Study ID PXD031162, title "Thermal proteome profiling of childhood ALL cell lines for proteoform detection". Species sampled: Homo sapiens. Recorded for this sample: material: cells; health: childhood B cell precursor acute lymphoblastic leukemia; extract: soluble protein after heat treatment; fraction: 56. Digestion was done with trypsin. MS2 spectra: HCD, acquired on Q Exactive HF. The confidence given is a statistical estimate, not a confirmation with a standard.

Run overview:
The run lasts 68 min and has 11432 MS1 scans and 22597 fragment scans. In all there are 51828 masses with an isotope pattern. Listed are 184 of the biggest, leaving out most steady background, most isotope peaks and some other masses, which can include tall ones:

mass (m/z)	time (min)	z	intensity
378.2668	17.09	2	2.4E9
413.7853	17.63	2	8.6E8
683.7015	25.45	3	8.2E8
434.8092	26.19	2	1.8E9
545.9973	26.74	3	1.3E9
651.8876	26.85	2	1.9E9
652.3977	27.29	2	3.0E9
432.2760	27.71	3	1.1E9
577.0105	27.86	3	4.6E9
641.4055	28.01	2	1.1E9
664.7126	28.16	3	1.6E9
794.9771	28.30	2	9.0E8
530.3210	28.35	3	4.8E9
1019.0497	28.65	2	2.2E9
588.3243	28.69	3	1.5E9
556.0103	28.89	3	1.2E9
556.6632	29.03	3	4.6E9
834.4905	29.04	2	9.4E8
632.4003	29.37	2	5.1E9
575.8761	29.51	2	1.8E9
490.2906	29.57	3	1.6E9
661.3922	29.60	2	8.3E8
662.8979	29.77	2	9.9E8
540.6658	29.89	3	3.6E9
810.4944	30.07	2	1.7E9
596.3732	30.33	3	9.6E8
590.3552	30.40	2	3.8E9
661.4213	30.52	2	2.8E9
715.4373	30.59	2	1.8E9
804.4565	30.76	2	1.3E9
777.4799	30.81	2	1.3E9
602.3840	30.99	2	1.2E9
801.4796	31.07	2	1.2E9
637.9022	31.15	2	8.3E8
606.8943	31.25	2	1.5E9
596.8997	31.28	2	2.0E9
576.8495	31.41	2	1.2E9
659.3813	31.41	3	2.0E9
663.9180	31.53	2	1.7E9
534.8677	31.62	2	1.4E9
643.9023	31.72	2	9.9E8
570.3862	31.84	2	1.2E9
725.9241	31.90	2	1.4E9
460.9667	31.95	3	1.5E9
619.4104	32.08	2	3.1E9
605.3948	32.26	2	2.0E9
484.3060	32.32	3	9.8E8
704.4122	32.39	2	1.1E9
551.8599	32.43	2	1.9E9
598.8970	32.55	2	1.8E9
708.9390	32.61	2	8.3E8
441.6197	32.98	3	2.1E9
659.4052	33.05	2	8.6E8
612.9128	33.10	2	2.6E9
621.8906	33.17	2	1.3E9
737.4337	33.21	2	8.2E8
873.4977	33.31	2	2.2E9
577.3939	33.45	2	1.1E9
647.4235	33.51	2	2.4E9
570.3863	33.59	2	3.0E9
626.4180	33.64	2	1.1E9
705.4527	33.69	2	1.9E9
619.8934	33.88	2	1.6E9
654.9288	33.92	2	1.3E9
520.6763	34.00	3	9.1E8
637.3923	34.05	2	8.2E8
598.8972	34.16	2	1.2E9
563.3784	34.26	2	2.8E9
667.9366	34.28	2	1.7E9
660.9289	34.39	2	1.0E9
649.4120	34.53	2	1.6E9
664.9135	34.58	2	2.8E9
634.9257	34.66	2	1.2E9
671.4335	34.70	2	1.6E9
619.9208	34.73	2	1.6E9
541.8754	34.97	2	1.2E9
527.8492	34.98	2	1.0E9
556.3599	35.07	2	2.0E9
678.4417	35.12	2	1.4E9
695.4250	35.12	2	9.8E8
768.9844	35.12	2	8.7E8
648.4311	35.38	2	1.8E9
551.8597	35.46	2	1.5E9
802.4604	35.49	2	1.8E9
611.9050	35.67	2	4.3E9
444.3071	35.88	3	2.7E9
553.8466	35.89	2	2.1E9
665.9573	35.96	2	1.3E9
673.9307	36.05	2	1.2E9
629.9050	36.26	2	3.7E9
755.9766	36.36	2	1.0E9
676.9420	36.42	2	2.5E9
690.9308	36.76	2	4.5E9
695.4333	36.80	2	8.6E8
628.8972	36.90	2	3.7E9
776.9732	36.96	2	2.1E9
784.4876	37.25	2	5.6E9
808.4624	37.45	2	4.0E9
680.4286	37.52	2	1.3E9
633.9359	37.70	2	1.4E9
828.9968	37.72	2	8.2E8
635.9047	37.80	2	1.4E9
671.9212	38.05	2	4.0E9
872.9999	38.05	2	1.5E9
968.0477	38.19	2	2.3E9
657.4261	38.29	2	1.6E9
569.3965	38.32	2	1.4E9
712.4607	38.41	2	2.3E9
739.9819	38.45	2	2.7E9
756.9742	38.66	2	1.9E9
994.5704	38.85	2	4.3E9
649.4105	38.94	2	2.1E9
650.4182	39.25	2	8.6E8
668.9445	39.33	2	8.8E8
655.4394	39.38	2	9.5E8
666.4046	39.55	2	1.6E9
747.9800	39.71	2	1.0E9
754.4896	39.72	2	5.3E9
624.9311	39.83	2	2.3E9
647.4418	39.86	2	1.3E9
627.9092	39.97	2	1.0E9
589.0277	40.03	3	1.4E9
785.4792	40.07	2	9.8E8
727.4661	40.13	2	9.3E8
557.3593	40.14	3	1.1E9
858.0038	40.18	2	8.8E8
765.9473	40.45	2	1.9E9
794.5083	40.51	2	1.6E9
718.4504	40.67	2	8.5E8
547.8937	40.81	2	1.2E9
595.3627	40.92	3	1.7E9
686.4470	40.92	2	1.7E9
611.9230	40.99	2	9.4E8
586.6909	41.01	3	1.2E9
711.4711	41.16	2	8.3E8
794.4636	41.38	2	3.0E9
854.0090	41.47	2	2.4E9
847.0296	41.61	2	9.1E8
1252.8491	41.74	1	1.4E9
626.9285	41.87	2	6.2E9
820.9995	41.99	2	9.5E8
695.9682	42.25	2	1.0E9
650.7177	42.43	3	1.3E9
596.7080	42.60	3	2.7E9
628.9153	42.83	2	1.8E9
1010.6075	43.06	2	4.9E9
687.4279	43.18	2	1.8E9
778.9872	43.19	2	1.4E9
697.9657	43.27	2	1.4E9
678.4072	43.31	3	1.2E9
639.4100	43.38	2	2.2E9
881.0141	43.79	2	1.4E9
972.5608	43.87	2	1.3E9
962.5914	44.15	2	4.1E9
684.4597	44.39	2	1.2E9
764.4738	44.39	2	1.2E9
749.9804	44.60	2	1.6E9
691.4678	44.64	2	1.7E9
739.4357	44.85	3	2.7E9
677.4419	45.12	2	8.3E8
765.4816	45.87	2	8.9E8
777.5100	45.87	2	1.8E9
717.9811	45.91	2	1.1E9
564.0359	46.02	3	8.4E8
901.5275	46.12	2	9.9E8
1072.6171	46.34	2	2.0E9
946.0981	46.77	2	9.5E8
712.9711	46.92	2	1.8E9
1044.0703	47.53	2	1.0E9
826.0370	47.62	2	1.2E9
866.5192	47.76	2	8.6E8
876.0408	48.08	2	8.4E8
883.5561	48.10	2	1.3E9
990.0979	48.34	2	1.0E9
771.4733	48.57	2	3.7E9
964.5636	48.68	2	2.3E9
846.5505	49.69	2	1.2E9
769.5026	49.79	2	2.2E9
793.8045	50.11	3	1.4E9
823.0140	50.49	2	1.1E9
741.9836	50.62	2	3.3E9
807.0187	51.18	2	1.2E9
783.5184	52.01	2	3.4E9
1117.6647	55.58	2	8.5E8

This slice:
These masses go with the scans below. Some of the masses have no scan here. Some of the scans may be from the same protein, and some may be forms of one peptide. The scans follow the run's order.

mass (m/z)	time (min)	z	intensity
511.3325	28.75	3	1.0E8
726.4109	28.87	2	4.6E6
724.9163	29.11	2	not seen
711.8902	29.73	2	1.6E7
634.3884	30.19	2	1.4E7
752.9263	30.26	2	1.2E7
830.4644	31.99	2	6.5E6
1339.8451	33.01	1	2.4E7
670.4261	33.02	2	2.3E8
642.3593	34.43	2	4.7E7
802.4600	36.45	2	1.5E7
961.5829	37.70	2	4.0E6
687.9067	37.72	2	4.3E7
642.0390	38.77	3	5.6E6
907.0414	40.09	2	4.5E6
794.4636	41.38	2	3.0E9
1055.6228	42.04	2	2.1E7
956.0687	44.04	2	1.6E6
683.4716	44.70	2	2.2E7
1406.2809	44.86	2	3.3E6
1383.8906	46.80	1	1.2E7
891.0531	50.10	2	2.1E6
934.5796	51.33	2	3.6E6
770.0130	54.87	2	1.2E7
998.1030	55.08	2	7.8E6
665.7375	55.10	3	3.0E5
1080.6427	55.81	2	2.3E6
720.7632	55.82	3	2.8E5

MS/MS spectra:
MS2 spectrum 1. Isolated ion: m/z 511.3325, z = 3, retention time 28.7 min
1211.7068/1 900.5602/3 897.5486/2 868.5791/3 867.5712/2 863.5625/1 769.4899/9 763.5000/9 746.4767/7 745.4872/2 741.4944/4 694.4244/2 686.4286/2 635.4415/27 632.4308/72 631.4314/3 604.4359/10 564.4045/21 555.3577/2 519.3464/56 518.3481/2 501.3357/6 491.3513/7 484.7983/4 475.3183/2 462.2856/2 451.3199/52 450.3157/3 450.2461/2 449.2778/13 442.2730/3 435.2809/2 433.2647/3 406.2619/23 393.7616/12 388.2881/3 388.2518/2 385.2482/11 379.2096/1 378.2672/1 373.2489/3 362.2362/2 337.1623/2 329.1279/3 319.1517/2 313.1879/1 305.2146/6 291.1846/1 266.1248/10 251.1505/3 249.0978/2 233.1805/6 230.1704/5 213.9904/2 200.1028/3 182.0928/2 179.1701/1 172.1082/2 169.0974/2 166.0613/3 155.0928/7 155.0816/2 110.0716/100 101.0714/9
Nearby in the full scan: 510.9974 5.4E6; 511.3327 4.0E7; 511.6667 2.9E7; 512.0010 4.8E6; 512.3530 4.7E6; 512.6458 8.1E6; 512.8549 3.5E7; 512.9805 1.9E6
Best hit: (+304.21)-TIIHQAIK(+304.21)
How sure: 99%
Alternative assignments: none in contention
Source protein: Pseudouridylate synthase 7 homolog (PUS7, Q96PZ0)
Peak labels:
101.0714	imm(Q)
110.0716	imm(H)
172.1082	internal QA-CO
200.1028	internal QA
251.1505	internal IH
266.1248	internal HQ
305.2146	whole tag
313.1879	internal QAI
337.1623	internal HQA
378.2672	a(1)
379.2096	internal IHQ
385.2482	b(4)++
406.2619	b(1)
442.2730	y(5)-NH3++
449.2778	b(5)++
450.2461	internal IHQA
451.3199	y(1)
484.7983	b(6)++
491.3513	a(2)
501.3357	b(2)-H2O
519.3464	b(2)
555.3577	y(7)-NH3++
564.4045	y(2)
604.4359	a(3)
632.4308	b(3)
635.4415	y(3)
741.4944	a(4)
745.4872	y(4)-H2O
746.4767	y(4)-NH3
763.5000	y(4)
769.4899	b(4)
897.5486	b(5)
900.5602	y(5)

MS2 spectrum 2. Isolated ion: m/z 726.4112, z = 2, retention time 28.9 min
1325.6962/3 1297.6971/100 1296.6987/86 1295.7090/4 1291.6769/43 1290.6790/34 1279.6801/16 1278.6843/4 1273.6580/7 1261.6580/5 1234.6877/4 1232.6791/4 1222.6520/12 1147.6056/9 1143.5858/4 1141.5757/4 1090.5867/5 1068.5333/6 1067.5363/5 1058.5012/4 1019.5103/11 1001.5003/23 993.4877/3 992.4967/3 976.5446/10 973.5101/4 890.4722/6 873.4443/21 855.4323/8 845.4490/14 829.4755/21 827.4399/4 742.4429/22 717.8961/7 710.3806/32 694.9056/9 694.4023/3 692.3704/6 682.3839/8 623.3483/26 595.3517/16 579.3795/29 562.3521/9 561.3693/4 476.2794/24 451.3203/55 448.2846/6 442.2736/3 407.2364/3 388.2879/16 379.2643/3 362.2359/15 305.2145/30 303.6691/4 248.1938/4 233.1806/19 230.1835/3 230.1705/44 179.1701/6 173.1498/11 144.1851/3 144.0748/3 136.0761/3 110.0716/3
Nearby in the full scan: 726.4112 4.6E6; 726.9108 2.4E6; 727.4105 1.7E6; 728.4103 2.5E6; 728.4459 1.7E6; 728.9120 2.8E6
Best hit: (+304.21)-GNFSYQK(+304.21)
How sure: 99%
Alternative assignments: none in contention
Source protein: Pseudouridylate synthase 7 homolog (PUS7, Q96PZ0)
Peak labels:
136.0761	imm(Y)
305.2145	whole tag
362.2359	b(1)
448.2846	a(2)
451.3203	y(1)
476.2794	b(2)
561.3693	y(2)-H2O
562.3521	y(2)-NH3
579.3795	y(2)
595.3517	a(3)
623.3483	b(3)
682.3839	a(4)
692.3704	b(4)-H2O
710.3806	b(4)
717.8961	precursor-NH3++
742.4429	y(3)
829.4755	y(4)
845.4490	a(5)
855.4323	b(5)-H2O
873.4443	b(5)
973.5101	a(6)
976.5446	y(5)
1001.5003	b(6)
1090.5867	y(6)

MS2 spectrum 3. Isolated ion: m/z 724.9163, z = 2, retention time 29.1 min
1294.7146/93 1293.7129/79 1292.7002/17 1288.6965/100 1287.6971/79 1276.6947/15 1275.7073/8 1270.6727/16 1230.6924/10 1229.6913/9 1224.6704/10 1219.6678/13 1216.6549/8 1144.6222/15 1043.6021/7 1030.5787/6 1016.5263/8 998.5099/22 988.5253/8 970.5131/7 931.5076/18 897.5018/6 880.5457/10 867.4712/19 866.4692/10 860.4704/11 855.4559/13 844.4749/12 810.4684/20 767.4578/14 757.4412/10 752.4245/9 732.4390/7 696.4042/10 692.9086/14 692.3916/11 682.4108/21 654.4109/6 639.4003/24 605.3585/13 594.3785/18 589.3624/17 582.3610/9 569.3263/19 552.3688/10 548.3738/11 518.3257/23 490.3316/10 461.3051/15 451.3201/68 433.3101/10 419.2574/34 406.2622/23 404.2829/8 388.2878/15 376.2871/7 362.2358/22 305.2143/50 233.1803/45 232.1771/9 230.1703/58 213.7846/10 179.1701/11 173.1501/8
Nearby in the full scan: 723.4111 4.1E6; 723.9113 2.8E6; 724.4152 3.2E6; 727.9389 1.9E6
Best hit: (+304.21)-NVSSYE(+14.02)K(+304.21)
How sure: 90%
Alternative assignments: none in contention
Source protein: Protein kinase C and casein kinase substrate in neurons protein 2 (PACSIN2, Q9UNF0)
Peak labels:
305.2143	whole tag
419.2574	b(1)
433.3101	y(1)-H2O
451.3201	y(1)
490.3316	a(2)
518.3257	b(2)
594.3785	y(2)
605.3585	b(3)
692.3916	b(4)
757.4412	y(3)
844.4749	y(4)
855.4559	b(5)
931.5076	y(5)
970.5131	a(6)
998.5099	b(6)
1030.5787	y(6)

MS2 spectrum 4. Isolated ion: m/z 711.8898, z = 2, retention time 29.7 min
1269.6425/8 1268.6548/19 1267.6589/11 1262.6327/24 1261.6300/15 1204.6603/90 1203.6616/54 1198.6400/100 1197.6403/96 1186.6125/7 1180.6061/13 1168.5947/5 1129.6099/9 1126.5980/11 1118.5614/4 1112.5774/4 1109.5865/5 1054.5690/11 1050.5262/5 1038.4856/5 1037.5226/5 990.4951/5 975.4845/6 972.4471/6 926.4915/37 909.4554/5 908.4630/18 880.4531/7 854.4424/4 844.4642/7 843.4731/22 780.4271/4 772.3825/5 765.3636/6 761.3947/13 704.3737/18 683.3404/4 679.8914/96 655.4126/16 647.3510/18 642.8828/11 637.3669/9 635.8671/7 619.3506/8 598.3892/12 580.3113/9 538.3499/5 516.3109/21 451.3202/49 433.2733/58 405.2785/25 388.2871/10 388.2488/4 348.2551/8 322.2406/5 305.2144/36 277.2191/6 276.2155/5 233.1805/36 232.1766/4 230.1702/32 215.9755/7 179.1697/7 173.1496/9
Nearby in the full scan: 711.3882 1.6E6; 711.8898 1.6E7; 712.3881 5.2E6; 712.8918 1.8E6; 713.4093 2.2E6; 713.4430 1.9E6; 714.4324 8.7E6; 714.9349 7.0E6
Best hit: (+304.21)-QM(+15.99)MGGFK(+304.21)
How sure: 98%
Alternative assignments: none in contention
Source protein: Protein kinase C and casein kinase substrate in neurons protein 2 (PACSIN2, Q9UNF0)
Peak labels:
305.2144	whole tag
405.2785	a(1)
433.2733	b(1)
451.3202	y(1)
516.3109	b(2)-CH4SO
580.3113	b(2)
598.3892	y(2)
647.3510	b(3)-CH4SO
655.4126	y(3)
679.8914	precursor-CH4SO++
704.3737	b(4)-CH4SO
761.3947	b(5)-CH4SO
843.4731	y(5)
908.4630	b(6)-CH4SO

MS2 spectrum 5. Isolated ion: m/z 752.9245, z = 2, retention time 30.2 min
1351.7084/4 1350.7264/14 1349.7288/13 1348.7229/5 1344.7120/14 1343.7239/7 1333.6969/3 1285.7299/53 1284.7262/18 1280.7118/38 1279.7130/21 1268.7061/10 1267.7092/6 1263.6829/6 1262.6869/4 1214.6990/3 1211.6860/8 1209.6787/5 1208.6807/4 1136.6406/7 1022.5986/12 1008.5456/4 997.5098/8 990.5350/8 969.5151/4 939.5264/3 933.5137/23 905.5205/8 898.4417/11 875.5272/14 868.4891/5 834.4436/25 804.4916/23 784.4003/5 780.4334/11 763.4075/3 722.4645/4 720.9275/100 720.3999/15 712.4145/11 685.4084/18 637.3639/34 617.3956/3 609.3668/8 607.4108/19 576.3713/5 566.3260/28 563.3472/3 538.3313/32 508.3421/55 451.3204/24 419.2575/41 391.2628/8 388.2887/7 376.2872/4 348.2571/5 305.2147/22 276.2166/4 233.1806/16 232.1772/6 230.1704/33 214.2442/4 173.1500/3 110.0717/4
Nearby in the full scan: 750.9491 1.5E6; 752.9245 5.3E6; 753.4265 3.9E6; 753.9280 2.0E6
Best hit: (+304.21)-NFAM(+15.99)NVGK(+304.21)
How sure: 99%
Alternative assignments: none in contention
Source protein: Pyruvate kinase PKM (PKM, P14618)
Peak labels:
305.2147	whole tag
391.2628	a(1)
419.2575	b(1)
451.3204	y(1)
508.3421	y(2)
538.3313	a(2)
566.3260	b(2)
607.4108	y(3)
609.3668	a(3)
637.3639	b(3)
720.3999	b(4)-CH4SO
720.9275	precursor-CH4SO++
784.4003	b(4)
804.4916	y(5)-CH4SO
834.4436	b(5)-CH4SO
868.4891	y(5)
875.5272	y(6)-CH4SO
898.4417	b(5)
933.5137	b(6)-CH4SO
939.5264	y(6)
969.5151	a(6)
990.5350	b(7)-CH4SO
997.5098	b(6)
1022.5986	y(7)-CH4SO

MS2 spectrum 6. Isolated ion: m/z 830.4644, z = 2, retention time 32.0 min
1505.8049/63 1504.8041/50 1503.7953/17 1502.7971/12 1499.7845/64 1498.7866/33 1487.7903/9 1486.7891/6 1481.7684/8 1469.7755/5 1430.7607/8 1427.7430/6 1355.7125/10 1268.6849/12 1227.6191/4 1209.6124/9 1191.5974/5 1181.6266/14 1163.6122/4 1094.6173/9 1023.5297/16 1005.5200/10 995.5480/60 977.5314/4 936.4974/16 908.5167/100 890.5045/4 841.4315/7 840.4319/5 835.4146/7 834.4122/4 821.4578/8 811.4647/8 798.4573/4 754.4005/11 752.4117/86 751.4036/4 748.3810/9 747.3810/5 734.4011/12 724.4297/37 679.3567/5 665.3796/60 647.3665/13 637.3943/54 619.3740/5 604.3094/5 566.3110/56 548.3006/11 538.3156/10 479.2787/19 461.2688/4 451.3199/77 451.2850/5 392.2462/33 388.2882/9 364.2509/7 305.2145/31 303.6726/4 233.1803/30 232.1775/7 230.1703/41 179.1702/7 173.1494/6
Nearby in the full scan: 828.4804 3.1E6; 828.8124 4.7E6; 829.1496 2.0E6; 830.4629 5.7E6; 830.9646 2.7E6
Best hit: (+304.21)-SSSVSPSSWK(+304.21)
How sure: 99%
Alternative assignments: none in contention
Source protein: Chromosome alignment-maintaining phosphoprotein 1 (CHAMP1, Q96JM3)
Peak labels:
305.2145	whole tag
364.2509	a(1)
392.2462	b(1)
451.2850	a(2)
451.3199	y(1)
461.2688	b(2)-H2O
479.2787	b(2)
538.3156	a(3)
548.3006	b(3)-H2O
566.3110	b(3)
637.3943	y(2)
647.3665	b(4)-H2O
665.3796	b(4)
724.4297	y(3)
734.4011	b(5)-H2O
752.4117	b(5)
811.4647	y(4)
821.4578	precursor-H2O++
890.5045	y(5)-H2O
908.5167	y(5)
936.4974	b(7)
977.5314	y(6)-H2O
995.5480	y(6)
1005.5200	b(8)-H2O
1023.5297	b(8)
1094.6173	y(7)
1191.5974	b(9)-H2O
1209.6124	b(9)
1268.6849	y(9)

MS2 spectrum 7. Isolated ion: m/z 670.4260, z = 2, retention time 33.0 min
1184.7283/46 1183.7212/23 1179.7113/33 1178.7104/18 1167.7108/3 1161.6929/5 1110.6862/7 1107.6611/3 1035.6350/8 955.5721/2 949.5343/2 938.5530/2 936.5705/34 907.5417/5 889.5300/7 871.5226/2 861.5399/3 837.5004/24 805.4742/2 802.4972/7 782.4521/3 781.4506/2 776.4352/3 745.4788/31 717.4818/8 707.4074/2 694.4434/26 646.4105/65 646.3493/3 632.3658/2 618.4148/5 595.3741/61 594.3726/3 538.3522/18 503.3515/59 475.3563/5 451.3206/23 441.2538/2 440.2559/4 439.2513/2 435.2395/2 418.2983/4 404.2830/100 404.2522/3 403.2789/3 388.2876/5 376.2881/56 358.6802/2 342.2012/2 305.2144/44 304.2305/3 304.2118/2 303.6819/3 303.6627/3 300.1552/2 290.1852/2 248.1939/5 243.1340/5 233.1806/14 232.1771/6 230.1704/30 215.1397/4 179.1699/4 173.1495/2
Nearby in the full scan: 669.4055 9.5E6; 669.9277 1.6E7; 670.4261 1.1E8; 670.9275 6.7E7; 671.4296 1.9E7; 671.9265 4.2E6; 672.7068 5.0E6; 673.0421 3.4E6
Best hit: (+304.21)-VVE(+14.02)VGSK(+304.21)
How sure: 90%
Alternative assignments: none in contention
Source protein: Pyruvate kinase PKM (PKM, P14618)
Peak labels:
215.1397	internal VE(+14.02)-CO
243.1340	internal VE(+14.02)
300.1552	internal E(+14.02)VG
305.2144	whole tag
342.2012	internal VE(+14.02)V
376.2881	a(1)
404.2830	b(1)
451.3206	y(1)
475.3563	a(2)
503.3515	b(2)
538.3522	y(2)
595.3741	y(3)
618.4148	a(3)
646.4105	b(3)
694.4434	y(4)
717.4818	a(4)
745.4788	b(4)
802.4972	b(5)
837.5004	y(5)
861.5399	a(6)
871.5226	b(6)-H2O
889.5300	b(6)
936.5705	y(6)

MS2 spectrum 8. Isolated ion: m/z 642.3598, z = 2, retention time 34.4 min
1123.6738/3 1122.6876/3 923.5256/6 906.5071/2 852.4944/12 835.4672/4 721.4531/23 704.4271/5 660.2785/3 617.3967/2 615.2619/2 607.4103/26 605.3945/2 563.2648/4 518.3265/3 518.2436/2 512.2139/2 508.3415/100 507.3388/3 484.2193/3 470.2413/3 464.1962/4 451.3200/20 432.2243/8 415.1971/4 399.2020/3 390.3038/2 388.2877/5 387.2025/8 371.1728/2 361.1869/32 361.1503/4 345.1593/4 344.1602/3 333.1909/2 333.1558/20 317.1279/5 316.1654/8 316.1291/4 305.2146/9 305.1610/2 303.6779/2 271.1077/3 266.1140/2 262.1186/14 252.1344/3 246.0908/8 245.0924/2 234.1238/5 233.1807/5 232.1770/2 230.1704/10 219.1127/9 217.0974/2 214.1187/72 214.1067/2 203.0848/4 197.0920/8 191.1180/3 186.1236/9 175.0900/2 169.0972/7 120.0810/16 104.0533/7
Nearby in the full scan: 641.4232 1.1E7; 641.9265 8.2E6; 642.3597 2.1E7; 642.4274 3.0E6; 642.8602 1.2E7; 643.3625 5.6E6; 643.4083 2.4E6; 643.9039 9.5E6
Relative to scan 5, this peptide measures about 221.13 Da lighter. The peaks in common include scan 5's y(1), y(2) and y(3). Moved by the same mass: scan 5's b(4) to 563.2648 (b(5) here).
Best hit: VNFAMNVGK(+304.21)
How sure: 99%
Alternative assignments: none in contention
Source protein: Pyruvate kinase PKM (PKM, P14618)
Peak labels:
104.0533	imm(M)
120.0810	imm(F)
175.0900	internal AM-CO
186.1236	a(2)
191.1180	internal FA-CO
197.0920	b(2)-NH3
203.0848	internal AM
214.1187	b(2)
219.1127	internal FA
234.1238	internal NF-CO
246.0908	internal MN
262.1186	internal NF
305.2146	whole tag
317.1279	internal AMN
333.1558	internal NFA
333.1909	a(3)
344.1602	b(3)-NH3
345.1593	internal MNV
361.1869	b(3)
415.1971	b(4)-NH3
432.2243	b(4)
451.3200	y(1)
464.1962	internal NFAM
508.3415	y(2)
563.2648	b(5)
607.4103	y(3)
660.2785	b(6)-NH3
704.4271	y(4)-NH3
721.4531	y(4)
835.4672	y(5)-NH3
852.4944	y(5)
906.5071	y(6)-NH3
923.5256	y(6)

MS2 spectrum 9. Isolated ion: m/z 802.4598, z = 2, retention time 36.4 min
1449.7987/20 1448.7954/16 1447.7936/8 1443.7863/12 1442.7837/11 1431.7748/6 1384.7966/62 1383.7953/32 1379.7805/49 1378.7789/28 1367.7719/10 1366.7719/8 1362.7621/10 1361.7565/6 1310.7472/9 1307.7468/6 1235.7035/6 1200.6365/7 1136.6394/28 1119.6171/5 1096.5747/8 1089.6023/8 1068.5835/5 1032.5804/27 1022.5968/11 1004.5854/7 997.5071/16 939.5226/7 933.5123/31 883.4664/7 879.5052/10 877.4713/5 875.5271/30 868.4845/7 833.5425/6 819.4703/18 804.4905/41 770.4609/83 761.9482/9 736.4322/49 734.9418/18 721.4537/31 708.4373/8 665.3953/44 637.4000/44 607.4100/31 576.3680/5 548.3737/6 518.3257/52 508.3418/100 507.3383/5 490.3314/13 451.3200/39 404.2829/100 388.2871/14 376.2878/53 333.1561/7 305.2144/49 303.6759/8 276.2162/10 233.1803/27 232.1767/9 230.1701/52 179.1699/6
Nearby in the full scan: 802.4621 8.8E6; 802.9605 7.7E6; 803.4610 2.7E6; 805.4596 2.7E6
Relative to scan 5, this peptide measures about 99.07 Da heavier. Shared peaks include that scan's y(1), y(2), y(3), y(5) and y(6). Shifted by that mass: scan 5's b(1) to 518.3257 (b(2) here), b(2) to 665.3953 (b(3) here), b(3) to 736.4322 (b(4) here), b(4) to 883.4664 (b(5) here), b(5) to 997.5071 (b(6) here).
Best hit: (+304.21)-VNFAM(+15.99)NVGK(+304.21)
How sure: 99%
Alternative assignments: none in contention
Source protein: Pyruvate kinase PKM (PKM, P14618)
Peak labels:
305.2144	whole tag
333.1561	internal NFA
376.2878	a(1)
404.2829	b(1)
451.3200	y(1)
490.3314	a(2)
508.3418	y(2)
518.3257	b(2)
607.4100	y(3)
637.4000	a(3)
665.3953	b(3)
708.4373	a(4)
721.4537	y(4)
736.4322	b(4)
770.4609	precursor-CH4SO++
804.4905	y(5)-CH4SO
819.4703	b(5)-CH4SO
868.4845	y(5)
875.5271	y(6)-CH4SO
883.4664	b(5)
933.5123	b(6)-CH4SO
939.5226	y(6)
997.5071	b(6)
1022.5968	y(7)-CH4SO
1032.5804	b(7)-CH4SO
1068.5835	a(7)
1089.6023	b(8)-CH4SO
1096.5747	b(7)
1136.6394	y(8)-CH4SO
1200.6365	y(8)

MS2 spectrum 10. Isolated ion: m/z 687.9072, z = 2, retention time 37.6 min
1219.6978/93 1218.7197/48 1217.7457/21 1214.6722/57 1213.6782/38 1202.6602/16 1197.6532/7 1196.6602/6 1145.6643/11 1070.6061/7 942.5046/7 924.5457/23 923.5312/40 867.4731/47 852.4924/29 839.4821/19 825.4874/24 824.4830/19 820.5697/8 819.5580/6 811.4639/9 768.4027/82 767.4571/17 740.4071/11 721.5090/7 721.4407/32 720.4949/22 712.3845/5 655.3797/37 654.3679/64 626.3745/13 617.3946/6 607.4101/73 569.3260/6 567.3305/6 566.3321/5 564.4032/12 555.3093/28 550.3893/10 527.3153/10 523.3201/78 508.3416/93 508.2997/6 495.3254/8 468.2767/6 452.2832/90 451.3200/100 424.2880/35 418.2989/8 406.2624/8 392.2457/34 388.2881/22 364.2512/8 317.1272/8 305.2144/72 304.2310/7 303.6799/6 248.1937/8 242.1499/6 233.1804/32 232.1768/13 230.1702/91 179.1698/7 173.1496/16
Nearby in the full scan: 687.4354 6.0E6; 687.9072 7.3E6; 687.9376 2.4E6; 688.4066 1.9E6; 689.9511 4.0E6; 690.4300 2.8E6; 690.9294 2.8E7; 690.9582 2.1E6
Relative to scan 8, the neutral mass is about 91.09 Da heavier. The peaks in common include scan 8's y(1), y(2), y(3), y(5) and y(6). Shifted by that mass: that scan's b(3) to 452.2832 (b(1) here), b(4) to 523.3201 (b(2) here).
Best hit: (+304.21)-FAMNVGK(+304.21)
How sure: 99%
Alternative assignments: none in contention
Source protein: Pyruvate kinase PKM (PKM, P14618)
Peak labels:
305.2144	whole tag
317.1272	internal AMN
424.2880	a(1)
451.3200	y(1)
452.2832	b(1)
495.3254	a(2)
508.3416	y(2)
523.3201	b(2)
607.4101	y(3)
740.4071	a(4)
768.4027	b(4)
839.4821	a(5)
852.4924	y(5)
867.4731	b(5)
923.5312	y(6)

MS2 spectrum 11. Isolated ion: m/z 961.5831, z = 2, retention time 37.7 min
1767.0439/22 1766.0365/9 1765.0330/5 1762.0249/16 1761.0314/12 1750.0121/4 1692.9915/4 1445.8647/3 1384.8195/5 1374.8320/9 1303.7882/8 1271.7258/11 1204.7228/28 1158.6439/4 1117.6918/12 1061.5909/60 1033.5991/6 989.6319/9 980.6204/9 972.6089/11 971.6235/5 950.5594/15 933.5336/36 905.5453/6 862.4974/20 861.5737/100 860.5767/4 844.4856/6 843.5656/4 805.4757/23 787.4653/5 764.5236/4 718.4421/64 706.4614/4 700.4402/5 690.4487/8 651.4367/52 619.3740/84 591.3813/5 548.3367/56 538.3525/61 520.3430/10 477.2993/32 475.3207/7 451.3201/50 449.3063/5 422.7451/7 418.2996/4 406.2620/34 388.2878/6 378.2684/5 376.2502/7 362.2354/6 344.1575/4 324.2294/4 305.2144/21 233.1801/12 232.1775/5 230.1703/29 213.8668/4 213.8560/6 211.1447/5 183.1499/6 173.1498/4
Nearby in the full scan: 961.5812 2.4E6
Best hit: (+304.21)-TAAAVSGAQPILSK(+304.21)
How sure: 99%
Alternative assignments: none in contention
Source protein: Perilipin-3 (PLIN3, O60664)
Peak labels:
183.1499	internal PI-CO
211.1447	internal PI
305.2144	whole tag
324.2294	internal PIL
344.1575	internal SGAQ
378.2684	a(1)
406.2620	b(1)
449.3063	a(2)
451.3201	y(1)
477.2993	b(2)
520.3430	a(3)
538.3525	y(2)
548.3367	b(3)
591.3813	a(4)
619.3740	b(4)
651.4367	y(3)
690.4487	a(5)
718.4421	b(5)
764.5236	y(4)
787.4653	b(6)-H2O
805.4757	b(6)
843.5656	y(5)-H2O
844.4856	b(7)-H2O
861.5737	y(5)
862.4974	b(7)
933.5336	b(8)
971.6235	y(6)-H2O
972.6089	y(6)-NH3
989.6319	y(6)
1033.5991	a(9)
1061.5909	b(9)
1117.6918	y(8)
1158.6439	b(10)
1204.7228	y(9)
1271.7258	b(11)
1303.7882	y(10)
1374.8320	y(11)
1384.8195	b(12)
1445.8647	y(12)

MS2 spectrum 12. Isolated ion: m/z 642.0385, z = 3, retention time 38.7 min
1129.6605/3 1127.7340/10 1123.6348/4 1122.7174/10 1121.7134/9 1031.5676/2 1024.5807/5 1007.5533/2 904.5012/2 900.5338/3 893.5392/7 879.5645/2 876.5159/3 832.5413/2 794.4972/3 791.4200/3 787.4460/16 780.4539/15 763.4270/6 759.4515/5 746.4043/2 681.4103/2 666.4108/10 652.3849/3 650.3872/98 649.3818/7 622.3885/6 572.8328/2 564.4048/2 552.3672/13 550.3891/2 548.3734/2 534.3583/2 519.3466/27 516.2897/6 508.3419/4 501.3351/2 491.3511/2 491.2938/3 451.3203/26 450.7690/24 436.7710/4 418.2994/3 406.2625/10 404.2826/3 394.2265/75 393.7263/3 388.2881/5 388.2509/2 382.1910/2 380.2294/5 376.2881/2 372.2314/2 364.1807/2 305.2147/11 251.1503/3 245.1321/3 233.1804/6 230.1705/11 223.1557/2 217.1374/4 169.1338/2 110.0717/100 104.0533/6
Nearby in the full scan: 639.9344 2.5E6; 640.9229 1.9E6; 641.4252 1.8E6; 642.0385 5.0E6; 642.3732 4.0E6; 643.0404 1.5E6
Best hit: (+304.21)-TIMHLMINNTK(+304.21)
How sure: 99%
Alternative assignments: none in contention
Source protein: Dynamin-2 (DNM2, P50570) (or a close relative)
Peak labels:
104.0533	imm(M)
110.0717	imm(H)
217.1374	internal IM-CO
223.1557	internal HL-CO
245.1321	internal IM
251.1503	internal HL
305.2147	whole tag
382.1910	internal IMH
394.2265	b(4)++
406.2625	b(1)
450.7690	b(5)++
451.3203	y(1)
491.3511	a(2)
501.3351	b(2)-H2O
516.2897	b(6)++
519.3466	b(2)
534.3583	y(2)-H2O
552.3672	y(2)
572.8328	b(7)++
622.3885	a(3)
649.3818	y(3)-NH3
650.3872	b(3)
666.4108	y(3)
759.4515	a(4)
763.4270	y(4)-NH3
780.4539	y(4)
787.4460	b(4)
876.5159	y(5)-NH3
893.5392	y(5)
900.5338	b(5)
1007.5533	y(6)-NH3
1024.5807	y(6)
1031.5676	b(6)

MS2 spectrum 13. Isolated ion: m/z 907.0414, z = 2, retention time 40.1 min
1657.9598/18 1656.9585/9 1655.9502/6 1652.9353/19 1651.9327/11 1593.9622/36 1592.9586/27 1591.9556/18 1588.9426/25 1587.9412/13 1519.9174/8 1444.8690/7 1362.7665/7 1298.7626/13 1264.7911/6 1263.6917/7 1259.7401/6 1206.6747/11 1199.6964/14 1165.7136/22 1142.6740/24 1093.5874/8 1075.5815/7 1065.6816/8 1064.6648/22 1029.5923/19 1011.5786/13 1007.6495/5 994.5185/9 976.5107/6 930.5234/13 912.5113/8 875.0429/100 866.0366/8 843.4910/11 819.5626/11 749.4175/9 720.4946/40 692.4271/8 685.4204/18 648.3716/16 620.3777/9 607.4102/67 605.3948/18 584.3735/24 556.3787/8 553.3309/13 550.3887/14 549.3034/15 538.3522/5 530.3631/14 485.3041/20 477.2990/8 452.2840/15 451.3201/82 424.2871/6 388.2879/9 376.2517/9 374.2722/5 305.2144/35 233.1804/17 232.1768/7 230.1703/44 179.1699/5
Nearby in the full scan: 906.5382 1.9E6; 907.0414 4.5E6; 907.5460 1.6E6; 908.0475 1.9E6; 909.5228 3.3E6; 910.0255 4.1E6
Best hit: (+304.21)-PM(+15.99)VTGTSVLGVK(+304.21)
How sure: 98%
Alternative assignments: none in contention
Source protein: Proteasome subunit beta type-4 (PSMB4, P28070)
Peak labels:
305.2144	whole tag
374.2722	a(1)
451.3201	y(1)
485.3041	b(2)-CH4SO
549.3034	b(2)
550.3887	y(2)
584.3735	b(3)-CH4SO
607.4102	y(3)
620.3777	a(3)
648.3716	b(3)
685.4204	b(4)-CH4SO
720.4946	y(4)
749.4175	b(4)
819.5626	y(5)
843.4910	b(6)-CH4SO
875.0429	precursor-CH4SO++
930.5234	b(7)-CH4SO
976.5107	b(7)-H2O
994.5185	b(7)
1007.6495	y(7)
1029.5923	b(8)-CH4SO
1064.6648	y(8)
1075.5815	b(8)-H2O
1093.5874	b(8)
1142.6740	b(9)-CH4SO
1165.7136	y(9)
1199.6964	b(10)-CH4SO
1206.6747	b(9)
1263.6917	b(10)
1264.7911	y(10)
1298.7626	b(11)-CH4SO
1362.7665	b(11)

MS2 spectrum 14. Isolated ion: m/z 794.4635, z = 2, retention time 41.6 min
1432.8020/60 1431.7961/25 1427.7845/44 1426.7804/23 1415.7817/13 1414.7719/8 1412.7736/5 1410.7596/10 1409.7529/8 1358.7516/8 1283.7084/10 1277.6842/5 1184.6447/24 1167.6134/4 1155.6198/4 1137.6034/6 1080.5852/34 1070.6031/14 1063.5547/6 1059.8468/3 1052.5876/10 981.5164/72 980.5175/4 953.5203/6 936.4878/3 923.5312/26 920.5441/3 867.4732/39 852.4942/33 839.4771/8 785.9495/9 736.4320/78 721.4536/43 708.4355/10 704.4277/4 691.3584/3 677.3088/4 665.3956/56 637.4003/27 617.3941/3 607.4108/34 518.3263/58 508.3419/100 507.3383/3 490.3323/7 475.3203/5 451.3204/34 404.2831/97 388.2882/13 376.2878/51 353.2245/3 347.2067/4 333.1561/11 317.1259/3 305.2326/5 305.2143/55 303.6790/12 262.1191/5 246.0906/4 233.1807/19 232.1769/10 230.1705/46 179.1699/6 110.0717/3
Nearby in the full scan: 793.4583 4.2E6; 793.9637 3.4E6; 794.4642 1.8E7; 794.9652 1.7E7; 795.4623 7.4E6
Against scan 8, this peptide measures about 304.21 Da heavier. The peaks in common include that scan's y(1), y(2), y(3), y(4), y(5) and y(6). Shifted by that mass: scan 8's b(2) to 518.3263, b(3) to 665.3956, b(4) to 736.4320, b(5) to 867.4732.
Best hit: (+304.21)-VNFAMNVGK(+304.21)
How sure: 99%
Alternative assignments: none in contention
Source protein: Pyruvate kinase PKM (PKM, P14618)
Peak labels:
246.0906	internal MN
262.1191	internal NF
305.2143	whole tag
317.1259	internal AMN
333.1561	internal NFA
376.2878	a(1)
404.2831	b(1)
451.3204	y(1)
490.3323	a(2)
508.3419	y(2)
518.3263	b(2)
607.4108	y(3)
637.4003	a(3)
665.3956	b(3)
704.4277	y(4)-NH3
708.4355	a(4)
721.4536	y(4)
736.4320	b(4)
785.9495	precursor-NH3++
839.4771	a(5)
852.4942	y(5)
867.4732	b(5)
923.5312	y(6)
953.5203	a(6)
981.5164	b(6)
1052.5876	a(7)
1063.5547	b(7)-NH3
1070.6031	y(7)
1080.5852	b(7)
1137.6034	b(8)
1167.6134	y(8)-NH3
1184.6447	y(8)

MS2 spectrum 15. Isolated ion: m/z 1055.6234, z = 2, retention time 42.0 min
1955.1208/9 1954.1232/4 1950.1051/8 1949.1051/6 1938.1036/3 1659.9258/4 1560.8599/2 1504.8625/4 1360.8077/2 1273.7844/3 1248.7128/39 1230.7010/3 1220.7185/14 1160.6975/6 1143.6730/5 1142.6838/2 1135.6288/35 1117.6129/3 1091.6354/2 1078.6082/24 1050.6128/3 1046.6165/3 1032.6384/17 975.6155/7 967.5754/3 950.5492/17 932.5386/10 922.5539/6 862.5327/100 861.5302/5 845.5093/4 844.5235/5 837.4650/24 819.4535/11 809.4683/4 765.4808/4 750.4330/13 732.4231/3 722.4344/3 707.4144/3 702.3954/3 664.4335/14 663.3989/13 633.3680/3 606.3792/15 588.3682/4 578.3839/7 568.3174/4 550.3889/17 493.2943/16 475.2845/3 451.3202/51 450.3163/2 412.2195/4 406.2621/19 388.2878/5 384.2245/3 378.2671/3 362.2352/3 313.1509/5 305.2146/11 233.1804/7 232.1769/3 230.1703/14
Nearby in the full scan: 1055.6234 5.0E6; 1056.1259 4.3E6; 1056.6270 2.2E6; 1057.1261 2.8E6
Best hit: (+304.21)-TSLGSSIQGLPTNVK(+304.21)
How sure: 99%
Alternative assignments: none in contention
Source protein: Perilipin-3 (PLIN3, O60664)
Peak labels:
305.2146	whole tag
313.1509	internal PTN
378.2671	a(1)
406.2621	b(1)
412.2195	internal PTNV
451.3202	y(1)
475.2845	b(2)-H2O
493.2943	b(2)
550.3889	y(2)
578.3839	a(3)
588.3682	b(3)-H2O
606.3792	b(3)
663.3989	b(4)
664.4335	y(3)
722.4344	a(5)
732.4231	b(5)-H2O
750.4330	b(5)
765.4808	y(4)
809.4683	a(6)
819.4535	b(6)-H2O
837.4650	b(6)
844.5235	y(5)-H2O
845.5093	y(5)-NH3
862.5327	y(5)
922.5539	a(7)
932.5386	b(7)-H2O
950.5492	b(7)
975.6155	y(6)
1032.6384	y(7)
1046.6165	precursor-H2O++
1050.6128	a(8)
1078.6082	b(8)
1117.6129	b(9)-H2O
1135.6288	b(9)
1142.6838	y(8)-H2O
1143.6730	y(8)-NH3
1160.6975	y(8)
1220.7185	a(10)
1230.7010	b(10)-H2O
1248.7128	b(10)
1273.7844	y(9)
1360.8077	y(10)
1504.8625	y(12)
1560.8599	b(13)
1659.9258	b(14)

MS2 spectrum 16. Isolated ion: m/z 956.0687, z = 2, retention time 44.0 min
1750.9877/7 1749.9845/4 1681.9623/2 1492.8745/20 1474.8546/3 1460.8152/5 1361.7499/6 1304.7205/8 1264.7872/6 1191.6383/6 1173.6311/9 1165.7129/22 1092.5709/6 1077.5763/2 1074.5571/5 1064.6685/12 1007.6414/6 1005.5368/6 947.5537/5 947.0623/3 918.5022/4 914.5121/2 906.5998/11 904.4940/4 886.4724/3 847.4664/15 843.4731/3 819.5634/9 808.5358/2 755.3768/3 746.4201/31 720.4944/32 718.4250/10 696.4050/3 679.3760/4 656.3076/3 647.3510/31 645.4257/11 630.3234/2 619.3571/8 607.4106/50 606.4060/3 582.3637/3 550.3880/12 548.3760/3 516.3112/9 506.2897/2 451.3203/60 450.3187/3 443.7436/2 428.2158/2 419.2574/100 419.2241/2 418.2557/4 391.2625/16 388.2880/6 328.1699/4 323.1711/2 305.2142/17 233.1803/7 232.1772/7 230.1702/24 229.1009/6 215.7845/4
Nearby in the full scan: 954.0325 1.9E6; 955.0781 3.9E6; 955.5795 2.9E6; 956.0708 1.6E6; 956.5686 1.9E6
Compared with scan 13, the neutral mass is about 98.05 Da heavier. The peaks in common include that scan's y(2), y(3), y(4), y(5), y(7), y(8), y(9) and y(10). Moved by the same mass: that scan's b(2) to 647.3510 (b(3) here), b(3) to 746.4201 (b(4) here), b(4) to 847.4664 (b(5) here), b(7) to 1092.5709 (b(8) here), b(8) to 1191.6383 (b(9) here).
Best hit: (+304.21)-NPMVTGTSVLGVK(+304.21)
How sure: 99%
Alternative assignments: none in contention
Source protein: Proteasome subunit beta type-4 (PSMB4, P28070)
Peak labels:
229.1009	internal PM
305.2142	whole tag
328.1699	internal PMV
391.2625	a(1)
419.2574	b(1)
451.3203	y(1)
516.3112	b(2)
550.3880	y(2)
607.4106	y(3)
619.3571	a(3)
630.3234	b(3)-NH3
647.3510	b(3)
718.4250	a(4)
720.4944	y(4)
746.4201	b(4)
819.5634	y(5)
847.4664	b(5)
886.4724	b(6)-H2O
904.4940	b(6)
906.5998	y(6)
947.0623	precursor-H2O++
947.5537	precursor-NH3++
1005.5368	b(7)
1007.6414	y(7)
1064.6685	y(8)
1074.5571	b(8)-H2O
1092.5709	b(8)
1165.7129	y(9)
1173.6311	b(9)-H2O
1191.6383	b(9)
1264.7872	y(10)
1304.7205	b(10)
1361.7499	b(11)
1460.8152	b(12)
1474.8546	y(12)-H2O
1492.8745	y(12)

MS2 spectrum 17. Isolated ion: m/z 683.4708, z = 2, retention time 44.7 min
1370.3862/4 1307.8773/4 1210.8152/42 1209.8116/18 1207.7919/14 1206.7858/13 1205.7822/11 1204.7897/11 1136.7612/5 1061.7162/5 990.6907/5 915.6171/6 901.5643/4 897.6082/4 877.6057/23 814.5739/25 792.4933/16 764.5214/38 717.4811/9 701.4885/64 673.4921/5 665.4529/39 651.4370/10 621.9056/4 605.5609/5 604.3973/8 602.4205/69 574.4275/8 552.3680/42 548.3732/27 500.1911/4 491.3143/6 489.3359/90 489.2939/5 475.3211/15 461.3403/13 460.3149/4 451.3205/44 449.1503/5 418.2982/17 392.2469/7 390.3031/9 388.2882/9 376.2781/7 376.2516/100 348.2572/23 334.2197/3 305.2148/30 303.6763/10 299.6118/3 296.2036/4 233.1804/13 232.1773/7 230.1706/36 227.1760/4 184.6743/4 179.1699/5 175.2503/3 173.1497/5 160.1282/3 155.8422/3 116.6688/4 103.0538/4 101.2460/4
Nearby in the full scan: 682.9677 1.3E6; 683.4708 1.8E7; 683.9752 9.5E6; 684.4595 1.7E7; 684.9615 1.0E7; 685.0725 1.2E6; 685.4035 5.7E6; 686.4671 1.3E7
Best hit: (+304.21)-AIIVLTK(+304.21)
How sure: 99%
Alternative assignments: none in contention
Source protein: Pyruvate kinase PKM (PKM, P14618)
Peak labels:
227.1760	internal II
305.2148	whole tag
348.2572	a(1)
376.2516	b(1)
451.3205	y(1)
461.3403	a(2)
489.3359	b(2)
552.3680	y(2)
574.4275	a(3)
602.4205	b(3)
665.4529	y(3)
673.4921	a(4)
701.4885	b(4)
764.5214	y(4)
814.5739	b(5)
877.6057	y(5)
897.6082	b(6)-H2O
915.6171	b(6)
990.6907	y(6)

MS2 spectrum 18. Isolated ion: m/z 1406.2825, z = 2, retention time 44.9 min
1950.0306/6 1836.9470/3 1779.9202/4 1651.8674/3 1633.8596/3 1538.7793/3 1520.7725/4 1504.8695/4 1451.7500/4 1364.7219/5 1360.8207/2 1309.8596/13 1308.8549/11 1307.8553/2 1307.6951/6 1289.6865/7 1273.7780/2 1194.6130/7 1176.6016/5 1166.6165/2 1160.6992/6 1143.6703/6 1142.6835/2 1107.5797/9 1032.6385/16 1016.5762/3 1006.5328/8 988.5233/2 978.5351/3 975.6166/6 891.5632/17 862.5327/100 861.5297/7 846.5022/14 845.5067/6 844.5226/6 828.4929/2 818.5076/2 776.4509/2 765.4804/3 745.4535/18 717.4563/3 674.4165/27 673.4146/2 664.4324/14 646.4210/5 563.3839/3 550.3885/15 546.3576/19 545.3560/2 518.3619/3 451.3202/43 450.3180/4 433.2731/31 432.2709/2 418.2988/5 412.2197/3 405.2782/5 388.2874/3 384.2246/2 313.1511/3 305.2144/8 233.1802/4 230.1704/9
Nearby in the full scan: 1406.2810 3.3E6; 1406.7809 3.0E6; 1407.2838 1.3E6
Compared with scan 15, this peptide measures about 701.32 Da heavier. The peaks in common include scan 15's y(4), y(5), y(6), y(7), y(8), y(9), y(10) and y(12). Moved by the same mass: that scan's b(1) to 1107.5797 (b(7) here), b(2) to 1194.6130 (b(8) here), b(3) to 1307.6951 (b(9) here), b(4) to 1364.7219 (b(10) here), b(5) to 1451.7500 (b(11) here).
Best hit: (+304.21)-QLQATC(+57.02)TSLGSSIQGLPTNVK(+304.21)
How sure: 99%
Alternative assignments: none in contention
Source protein: Perilipin-3 (PLIN3, O60664)
Peak labels:
305.2144	whole tag
313.1511	internal PTN
405.2782	a(1)
412.2197	internal PTNV
433.2731	b(1)
451.3202	y(1)
518.3619	a(2)
546.3576	b(2)
550.3885	y(2)
646.4210	a(3)
664.4324	y(3)
674.4165	b(3)
717.4563	a(4)
745.4535	b(4)
765.4804	y(4)
818.5076	a(5)
828.4929	b(5)-H2O
844.5226	y(5)-H2O
845.5067	y(5)-NH3
846.5022	b(5)
862.5327	y(5)
975.6166	y(6)
978.5351	a(6)
988.5233	b(6)-H2O
1006.5328	b(6)
1032.6385	y(7)
1107.5797	b(7)
1142.6835	y(8)-H2O
1143.6703	y(8)-NH3
1160.6992	y(8)
1166.6165	a(8)
1176.6016	b(8)-H2O
1194.6130	b(8)
1273.7780	y(9)
1289.6865	b(9)-H2O
1307.6951	b(9)
1360.8207	y(10)
1364.7219	b(10)
1451.7500	b(11)
1504.8695	y(12)
1520.7725	b(12)-H2O
1538.7793	b(12)
1633.8596	b(13)-H2O
1651.8674	b(13)
1779.9202	b(14)
1836.9470	b(15)
1950.0306	b(16)

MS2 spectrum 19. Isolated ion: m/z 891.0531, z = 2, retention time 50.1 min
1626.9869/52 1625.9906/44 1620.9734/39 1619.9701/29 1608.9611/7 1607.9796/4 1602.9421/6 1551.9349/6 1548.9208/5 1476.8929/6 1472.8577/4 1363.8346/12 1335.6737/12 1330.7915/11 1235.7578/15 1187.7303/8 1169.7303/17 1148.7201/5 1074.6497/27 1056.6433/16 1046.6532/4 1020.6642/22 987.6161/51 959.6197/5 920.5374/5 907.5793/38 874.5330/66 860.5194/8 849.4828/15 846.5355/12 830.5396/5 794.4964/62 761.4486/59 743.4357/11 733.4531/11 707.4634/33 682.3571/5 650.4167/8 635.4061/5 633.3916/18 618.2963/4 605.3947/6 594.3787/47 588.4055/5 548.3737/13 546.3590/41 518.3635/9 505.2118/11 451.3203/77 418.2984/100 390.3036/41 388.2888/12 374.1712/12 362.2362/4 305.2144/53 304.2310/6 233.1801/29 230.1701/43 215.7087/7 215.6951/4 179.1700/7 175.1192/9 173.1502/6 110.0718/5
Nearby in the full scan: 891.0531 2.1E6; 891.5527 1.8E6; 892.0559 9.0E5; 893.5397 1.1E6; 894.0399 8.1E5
Best hit: (+304.21)-LQSQLLSLE(+14.02)K(+304.21)
How sure: 70%
Alternative assignments: (+304.21)-LQSQLLSIE(+14.02)K(+304.21) [20%]
These differ only by I and L, which have the same mass.
Source protein: Dynamin-2 (DNM2, P50570) (or a close relative)
Peak labels (first sequence):
305.2144	whole tag
390.3036	a(1)
418.2984	b(1)
451.3203	y(1)
518.3635	a(2)
546.3590	b(2)
594.3787	y(2)
605.3947	a(3)
633.3916	b(3)
707.4634	y(3)
733.4531	a(4)
743.4357	b(4)-H2O
761.4486	b(4)
794.4964	y(4)
846.5355	a(5)
874.5330	b(5)
907.5793	y(5)
959.6197	a(6)
987.6161	b(6)
1020.6642	y(6)
1046.6532	a(7)
1056.6433	b(7)-H2O
1074.6497	b(7)
1148.7201	y(7)
1169.7303	b(8)-H2O
1187.7303	b(8)
1235.7578	y(8)
1330.7915	b(9)

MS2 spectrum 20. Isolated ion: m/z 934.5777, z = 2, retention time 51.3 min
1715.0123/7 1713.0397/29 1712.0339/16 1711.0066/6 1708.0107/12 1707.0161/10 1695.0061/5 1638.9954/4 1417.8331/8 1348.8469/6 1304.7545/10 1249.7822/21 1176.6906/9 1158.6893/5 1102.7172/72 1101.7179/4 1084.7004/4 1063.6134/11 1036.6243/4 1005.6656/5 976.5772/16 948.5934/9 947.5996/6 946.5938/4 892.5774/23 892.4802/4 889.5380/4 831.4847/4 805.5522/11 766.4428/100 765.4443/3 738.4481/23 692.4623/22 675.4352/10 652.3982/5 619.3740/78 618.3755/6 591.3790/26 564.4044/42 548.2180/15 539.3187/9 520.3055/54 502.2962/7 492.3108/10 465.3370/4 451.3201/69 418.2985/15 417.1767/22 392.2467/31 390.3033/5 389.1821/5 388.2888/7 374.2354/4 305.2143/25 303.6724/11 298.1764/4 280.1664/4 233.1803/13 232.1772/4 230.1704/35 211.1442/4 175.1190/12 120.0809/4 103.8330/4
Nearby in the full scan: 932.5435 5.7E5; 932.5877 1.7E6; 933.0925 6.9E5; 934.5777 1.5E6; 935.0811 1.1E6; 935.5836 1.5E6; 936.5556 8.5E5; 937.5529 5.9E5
Best hit: (+304.21)-SQVFPLSLQLK(+304.21)
How sure: 99%
Alternative assignments: none in contention
Source protein: Plexin-D1 (PLXND1, Q9Y4D7)
Peak labels:
120.0809	imm(F)
211.1442	internal PL
280.1664	internal PLS-H2O
298.1764	internal PLS
305.2143	whole tag
392.2467	b(1)
451.3201	y(1)
492.3108	a(2)
502.2962	b(2)-H2O
520.3055	b(2)
539.3187	internal PLSLQ
564.4044	y(2)
591.3790	a(3)
619.3740	b(3)
675.4352	y(3)-NH3
692.4623	y(3)
738.4481	a(4)
766.4428	b(4)
805.5522	y(4)
892.5774	y(5)
976.5772	b(6)
1005.6656	y(6)
1063.6134	b(7)
1084.7004	y(7)-H2O
1102.7172	y(7)
1158.6893	b(8)-H2O
1176.6906	b(8)
1249.7822	y(8)
1304.7545	b(9)
1348.8469	y(9)
1417.8331	b(10)

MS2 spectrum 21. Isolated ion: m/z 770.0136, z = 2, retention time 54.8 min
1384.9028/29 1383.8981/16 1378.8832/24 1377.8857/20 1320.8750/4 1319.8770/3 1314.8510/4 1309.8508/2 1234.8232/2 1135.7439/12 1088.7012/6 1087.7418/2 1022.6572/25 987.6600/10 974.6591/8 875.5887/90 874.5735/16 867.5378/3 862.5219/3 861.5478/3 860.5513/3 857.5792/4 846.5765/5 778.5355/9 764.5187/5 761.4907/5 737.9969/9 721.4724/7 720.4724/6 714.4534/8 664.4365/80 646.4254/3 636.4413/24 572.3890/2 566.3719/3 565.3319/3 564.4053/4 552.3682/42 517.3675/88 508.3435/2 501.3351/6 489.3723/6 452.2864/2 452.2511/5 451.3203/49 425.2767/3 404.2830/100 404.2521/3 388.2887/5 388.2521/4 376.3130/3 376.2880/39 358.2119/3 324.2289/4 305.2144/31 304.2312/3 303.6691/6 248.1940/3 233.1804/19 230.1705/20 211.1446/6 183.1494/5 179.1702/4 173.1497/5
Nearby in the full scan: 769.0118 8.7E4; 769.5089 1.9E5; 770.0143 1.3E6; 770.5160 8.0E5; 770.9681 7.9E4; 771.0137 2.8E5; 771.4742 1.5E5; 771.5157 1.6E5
Best hit: (+304.21)-VLFPLLTK(+304.21)
How sure: 99%
Alternative assignments: none in contention
Source protein: Golgi-specific brefeldin A-resistance guanine nucleotide exchange factor 1 (GBF1, Q92538)
Peak labels:
183.1494	internal PL-CO
211.1446	internal PL
305.2144	whole tag
324.2289	internal PLL
358.2119	internal LFP
376.2880	a(1)
404.2830	b(1)
425.2767	internal PLLT
451.3203	y(1)
489.3723	a(2)
517.3675	b(2)
552.3682	y(2)
636.4413	a(3)
646.4254	b(3)-H2O
664.4365	b(3)
761.4907	b(4)
778.5355	y(4)
846.5765	a(5)
857.5792	y(5)-H2O
874.5735	b(5)
875.5887	y(5)
987.6600	b(6)
1022.6572	y(6)
1088.7012	b(7)
1135.7439	y(7)

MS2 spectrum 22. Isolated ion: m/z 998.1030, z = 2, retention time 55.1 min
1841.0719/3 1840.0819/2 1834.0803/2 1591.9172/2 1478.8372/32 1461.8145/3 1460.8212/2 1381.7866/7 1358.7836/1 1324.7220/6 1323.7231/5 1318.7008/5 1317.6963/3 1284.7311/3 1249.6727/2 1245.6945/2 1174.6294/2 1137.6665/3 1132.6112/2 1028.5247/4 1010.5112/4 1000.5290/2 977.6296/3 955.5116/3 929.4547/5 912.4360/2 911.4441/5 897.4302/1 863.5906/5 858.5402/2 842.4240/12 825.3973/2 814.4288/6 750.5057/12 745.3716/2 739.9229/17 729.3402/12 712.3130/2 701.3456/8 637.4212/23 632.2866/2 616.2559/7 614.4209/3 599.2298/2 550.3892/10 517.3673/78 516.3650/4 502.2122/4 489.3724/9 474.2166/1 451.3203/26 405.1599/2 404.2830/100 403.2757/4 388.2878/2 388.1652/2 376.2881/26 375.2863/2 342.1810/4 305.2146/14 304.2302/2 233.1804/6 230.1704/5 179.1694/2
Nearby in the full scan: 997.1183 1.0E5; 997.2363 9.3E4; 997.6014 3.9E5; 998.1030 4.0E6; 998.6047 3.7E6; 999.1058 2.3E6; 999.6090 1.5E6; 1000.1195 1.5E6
Best hit: (+304.21)-VIPPFC(+57.02)NLLSVK(+304.21)
How sure: 99%
Alternative assignments: none in contention
Source protein: Importin subunit alpha-4 (KPNA3, O00505)
Peak labels:
305.2146	whole tag
342.1810	internal PPF
376.2881	a(1)
388.1652	internal C(+57.02)NL
404.2830	b(1)
405.1599	internal PFC(+57.02)
451.3203	y(1)
489.3724	a(2)
502.2122	internal PPFC(+57.02)
517.3673	b(2)
550.3892	y(2)
614.4209	b(3)
616.2559	internal PPFC(+57.02)N
632.2866	internal PFC(+57.02)NL
637.4212	y(3)
729.3402	internal PPFC(+57.02)NL
739.9229	y(10)++
745.3716	internal PFC(+57.02)NLL
750.5057	y(4)
858.5402	b(5)
863.5906	y(5)
977.6296	y(6)
1132.6112	b(7)
1137.6665	y(7)
1245.6945	b(8)
1284.7311	y(8)
1358.7836	b(9)
1381.7866	y(9)
1460.8212	y(10)-H2O
1461.8145	y(10)-NH3
1478.8372	y(10)
1591.9172	y(11)

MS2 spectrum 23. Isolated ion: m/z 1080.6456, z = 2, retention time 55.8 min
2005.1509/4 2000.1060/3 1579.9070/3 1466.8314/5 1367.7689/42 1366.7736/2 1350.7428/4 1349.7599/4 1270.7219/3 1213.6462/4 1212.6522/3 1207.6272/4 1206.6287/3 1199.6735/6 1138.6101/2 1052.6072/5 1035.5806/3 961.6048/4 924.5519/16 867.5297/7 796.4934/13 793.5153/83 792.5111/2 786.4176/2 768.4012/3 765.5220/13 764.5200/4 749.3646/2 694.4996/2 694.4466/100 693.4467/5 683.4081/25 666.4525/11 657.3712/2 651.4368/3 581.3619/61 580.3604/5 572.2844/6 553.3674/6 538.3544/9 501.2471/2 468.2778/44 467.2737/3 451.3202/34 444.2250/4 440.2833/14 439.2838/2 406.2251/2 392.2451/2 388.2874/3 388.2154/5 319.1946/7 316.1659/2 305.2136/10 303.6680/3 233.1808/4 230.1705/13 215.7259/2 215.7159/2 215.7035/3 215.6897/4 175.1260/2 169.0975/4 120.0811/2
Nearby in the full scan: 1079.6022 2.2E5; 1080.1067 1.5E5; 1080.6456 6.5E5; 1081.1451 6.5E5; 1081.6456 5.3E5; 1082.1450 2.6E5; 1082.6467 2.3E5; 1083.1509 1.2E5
Best hit: (+304.21)-YLLVPAFQGALTMK(+304.21)
How sure: 99%
Alternative assignments: none in contention
Source protein: Immunoglobulin-binding protein 1 (IGBP1, P78318)
Peak labels:
120.0811	imm(F)
169.0975	internal PA
305.2136	whole tag
316.1659	internal PAF
440.2833	a(1)
444.2250	internal PAFQ
451.3202	y(1)
468.2778	b(1)
501.2471	internal PAFQG
553.3674	a(2)
572.2844	internal PAFQGA
581.3619	b(2)
666.4525	a(3)
683.4081	y(3)
694.4466	b(3)
765.5220	a(4)
793.5153	b(4)
796.4934	y(4)
867.5297	y(5)
924.5519	y(6)
961.6048	b(6)
1035.5806	y(7)-NH3
1052.6072	y(7)
1199.6735	y(8)
1270.7219	y(9)
1349.7599	y(10)-H2O
1350.7428	y(10)-NH3
1367.7689	y(10)
1466.8314	y(11)
1579.9070	y(12)

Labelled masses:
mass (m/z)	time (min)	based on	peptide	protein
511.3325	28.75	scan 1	(+304.21)-TIIHQAIK(+304.21)	PUS7
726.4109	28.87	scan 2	(+304.21)-GNFSYQK(+304.21)	PUS7
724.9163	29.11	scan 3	(+304.21)-NVSSYE(+14.02)K(+304.21)	PACSIN2
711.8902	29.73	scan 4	(+304.21)-QM(+15.99)MGGFK(+304.21)	PACSIN2
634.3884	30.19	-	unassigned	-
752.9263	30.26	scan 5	(+304.21)-NFAM(+15.99)NVGK(+304.21)	PKM
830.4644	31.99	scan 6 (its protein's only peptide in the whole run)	(+304.21)-SSSVSPSSWK(+304.21)	CHAMP1 (rests on one peptide)
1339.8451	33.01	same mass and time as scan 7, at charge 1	(+304.21)-VVE(+14.02)VGSK(+304.21)	PKM
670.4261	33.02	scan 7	(+304.21)-VVE(+14.02)VGSK(+304.21)	PKM
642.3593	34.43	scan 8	VNFAMNVGK(+304.21)	PKM
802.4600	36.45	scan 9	(+304.21)-VNFAM(+15.99)NVGK(+304.21)	PKM
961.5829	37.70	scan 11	(+304.21)-TAAAVSGAQPILSK(+304.21)	PLIN3
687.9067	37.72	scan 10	(+304.21)-FAMNVGK(+304.21)	PKM
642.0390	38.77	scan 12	(+304.21)-TIMHLMINNTK(+304.21)	DNM2 (or a close relative)
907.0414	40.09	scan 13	(+304.21)-PM(+15.99)VTGTSVLGVK(+304.21)	PSMB4
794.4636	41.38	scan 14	(+304.21)-VNFAMNVGK(+304.21)	PKM
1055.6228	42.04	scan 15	(+304.21)-TSLGSSIQGLPTNVK(+304.21)	PLIN3
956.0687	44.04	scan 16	(+304.21)-NPMVTGTSVLGVK(+304.21)	PSMB4
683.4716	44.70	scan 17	(+304.21)-AIIVLTK(+304.21)	PKM
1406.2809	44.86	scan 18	(+304.21)-QLQATC(+57.02)TSLGSSIQGLPTNVK(+304.21)	PLIN3
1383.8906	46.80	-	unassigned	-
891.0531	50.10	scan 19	(+304.21)-LQSQLLSLE(+14.02)K(+304.21) (I or L uncertain)	DNM2 (or a close relative)
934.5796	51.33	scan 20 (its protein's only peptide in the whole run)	(+304.21)-SQVFPLSLQLK(+304.21)	PLXND1 (rests on one peptide)
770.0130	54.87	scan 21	(+304.21)-VLFPLLTK(+304.21)	GBF1
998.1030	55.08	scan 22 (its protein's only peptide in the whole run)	(+304.21)-VIPPFC(+57.02)NLLSVK(+304.21)	KPNA3 (rests on one peptide)
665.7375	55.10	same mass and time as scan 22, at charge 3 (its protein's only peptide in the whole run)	(+304.21)-VIPPFC(+57.02)NLLSVK(+304.21)	KPNA3 (rests on one peptide)
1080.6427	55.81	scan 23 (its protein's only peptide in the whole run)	(+304.21)-YLLVPAFQGALTMK(+304.21)	IGBP1 (rests on one peptide)
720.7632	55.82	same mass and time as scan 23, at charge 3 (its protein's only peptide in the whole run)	(+304.21)-YLLVPAFQGALTMK(+304.21)	IGBP1 (rests on one peptide)

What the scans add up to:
- Scans 1 and 2: 2 peptides of Pseudouridylate synthase 7 homolog (PUS7, Q96PZ0). These scans cover residues 205-212 and 326-332 of its 661 residues.
- Scans 3 and 4: 2 peptides of Protein kinase C and casein kinase substrate in neurons protein 2 (PACSIN2, Q9UNF0). These scans cover residues 123-129 and 384-390 of its 486 residues.
- Scans 5, 7, 8, 9, 10, 14 and 17: 5 peptides of Pyruvate kinase PKM (PKM, P14618). These scans cover residues 167-173, 427-433 and 490-498 of its 531 residues.
- Scans 11, 15 and 18: 3 peptides of Perilipin-3 (PLIN3, O60664). These scans cover residues 71-84 and 336-356 of its 434 residues.
- Scans 12 and 19: 2 peptides of Dynamin-2 (DNM2, P50570). These scans cover residues 300-309 and 678-688 of its 870 residues. Each could also come from a close relative.
- Scans 13 and 16: 2 peptides of Proteasome subunit beta type-4 (PSMB4, P28070). These scans cover residues 48-60 of its 264 residues.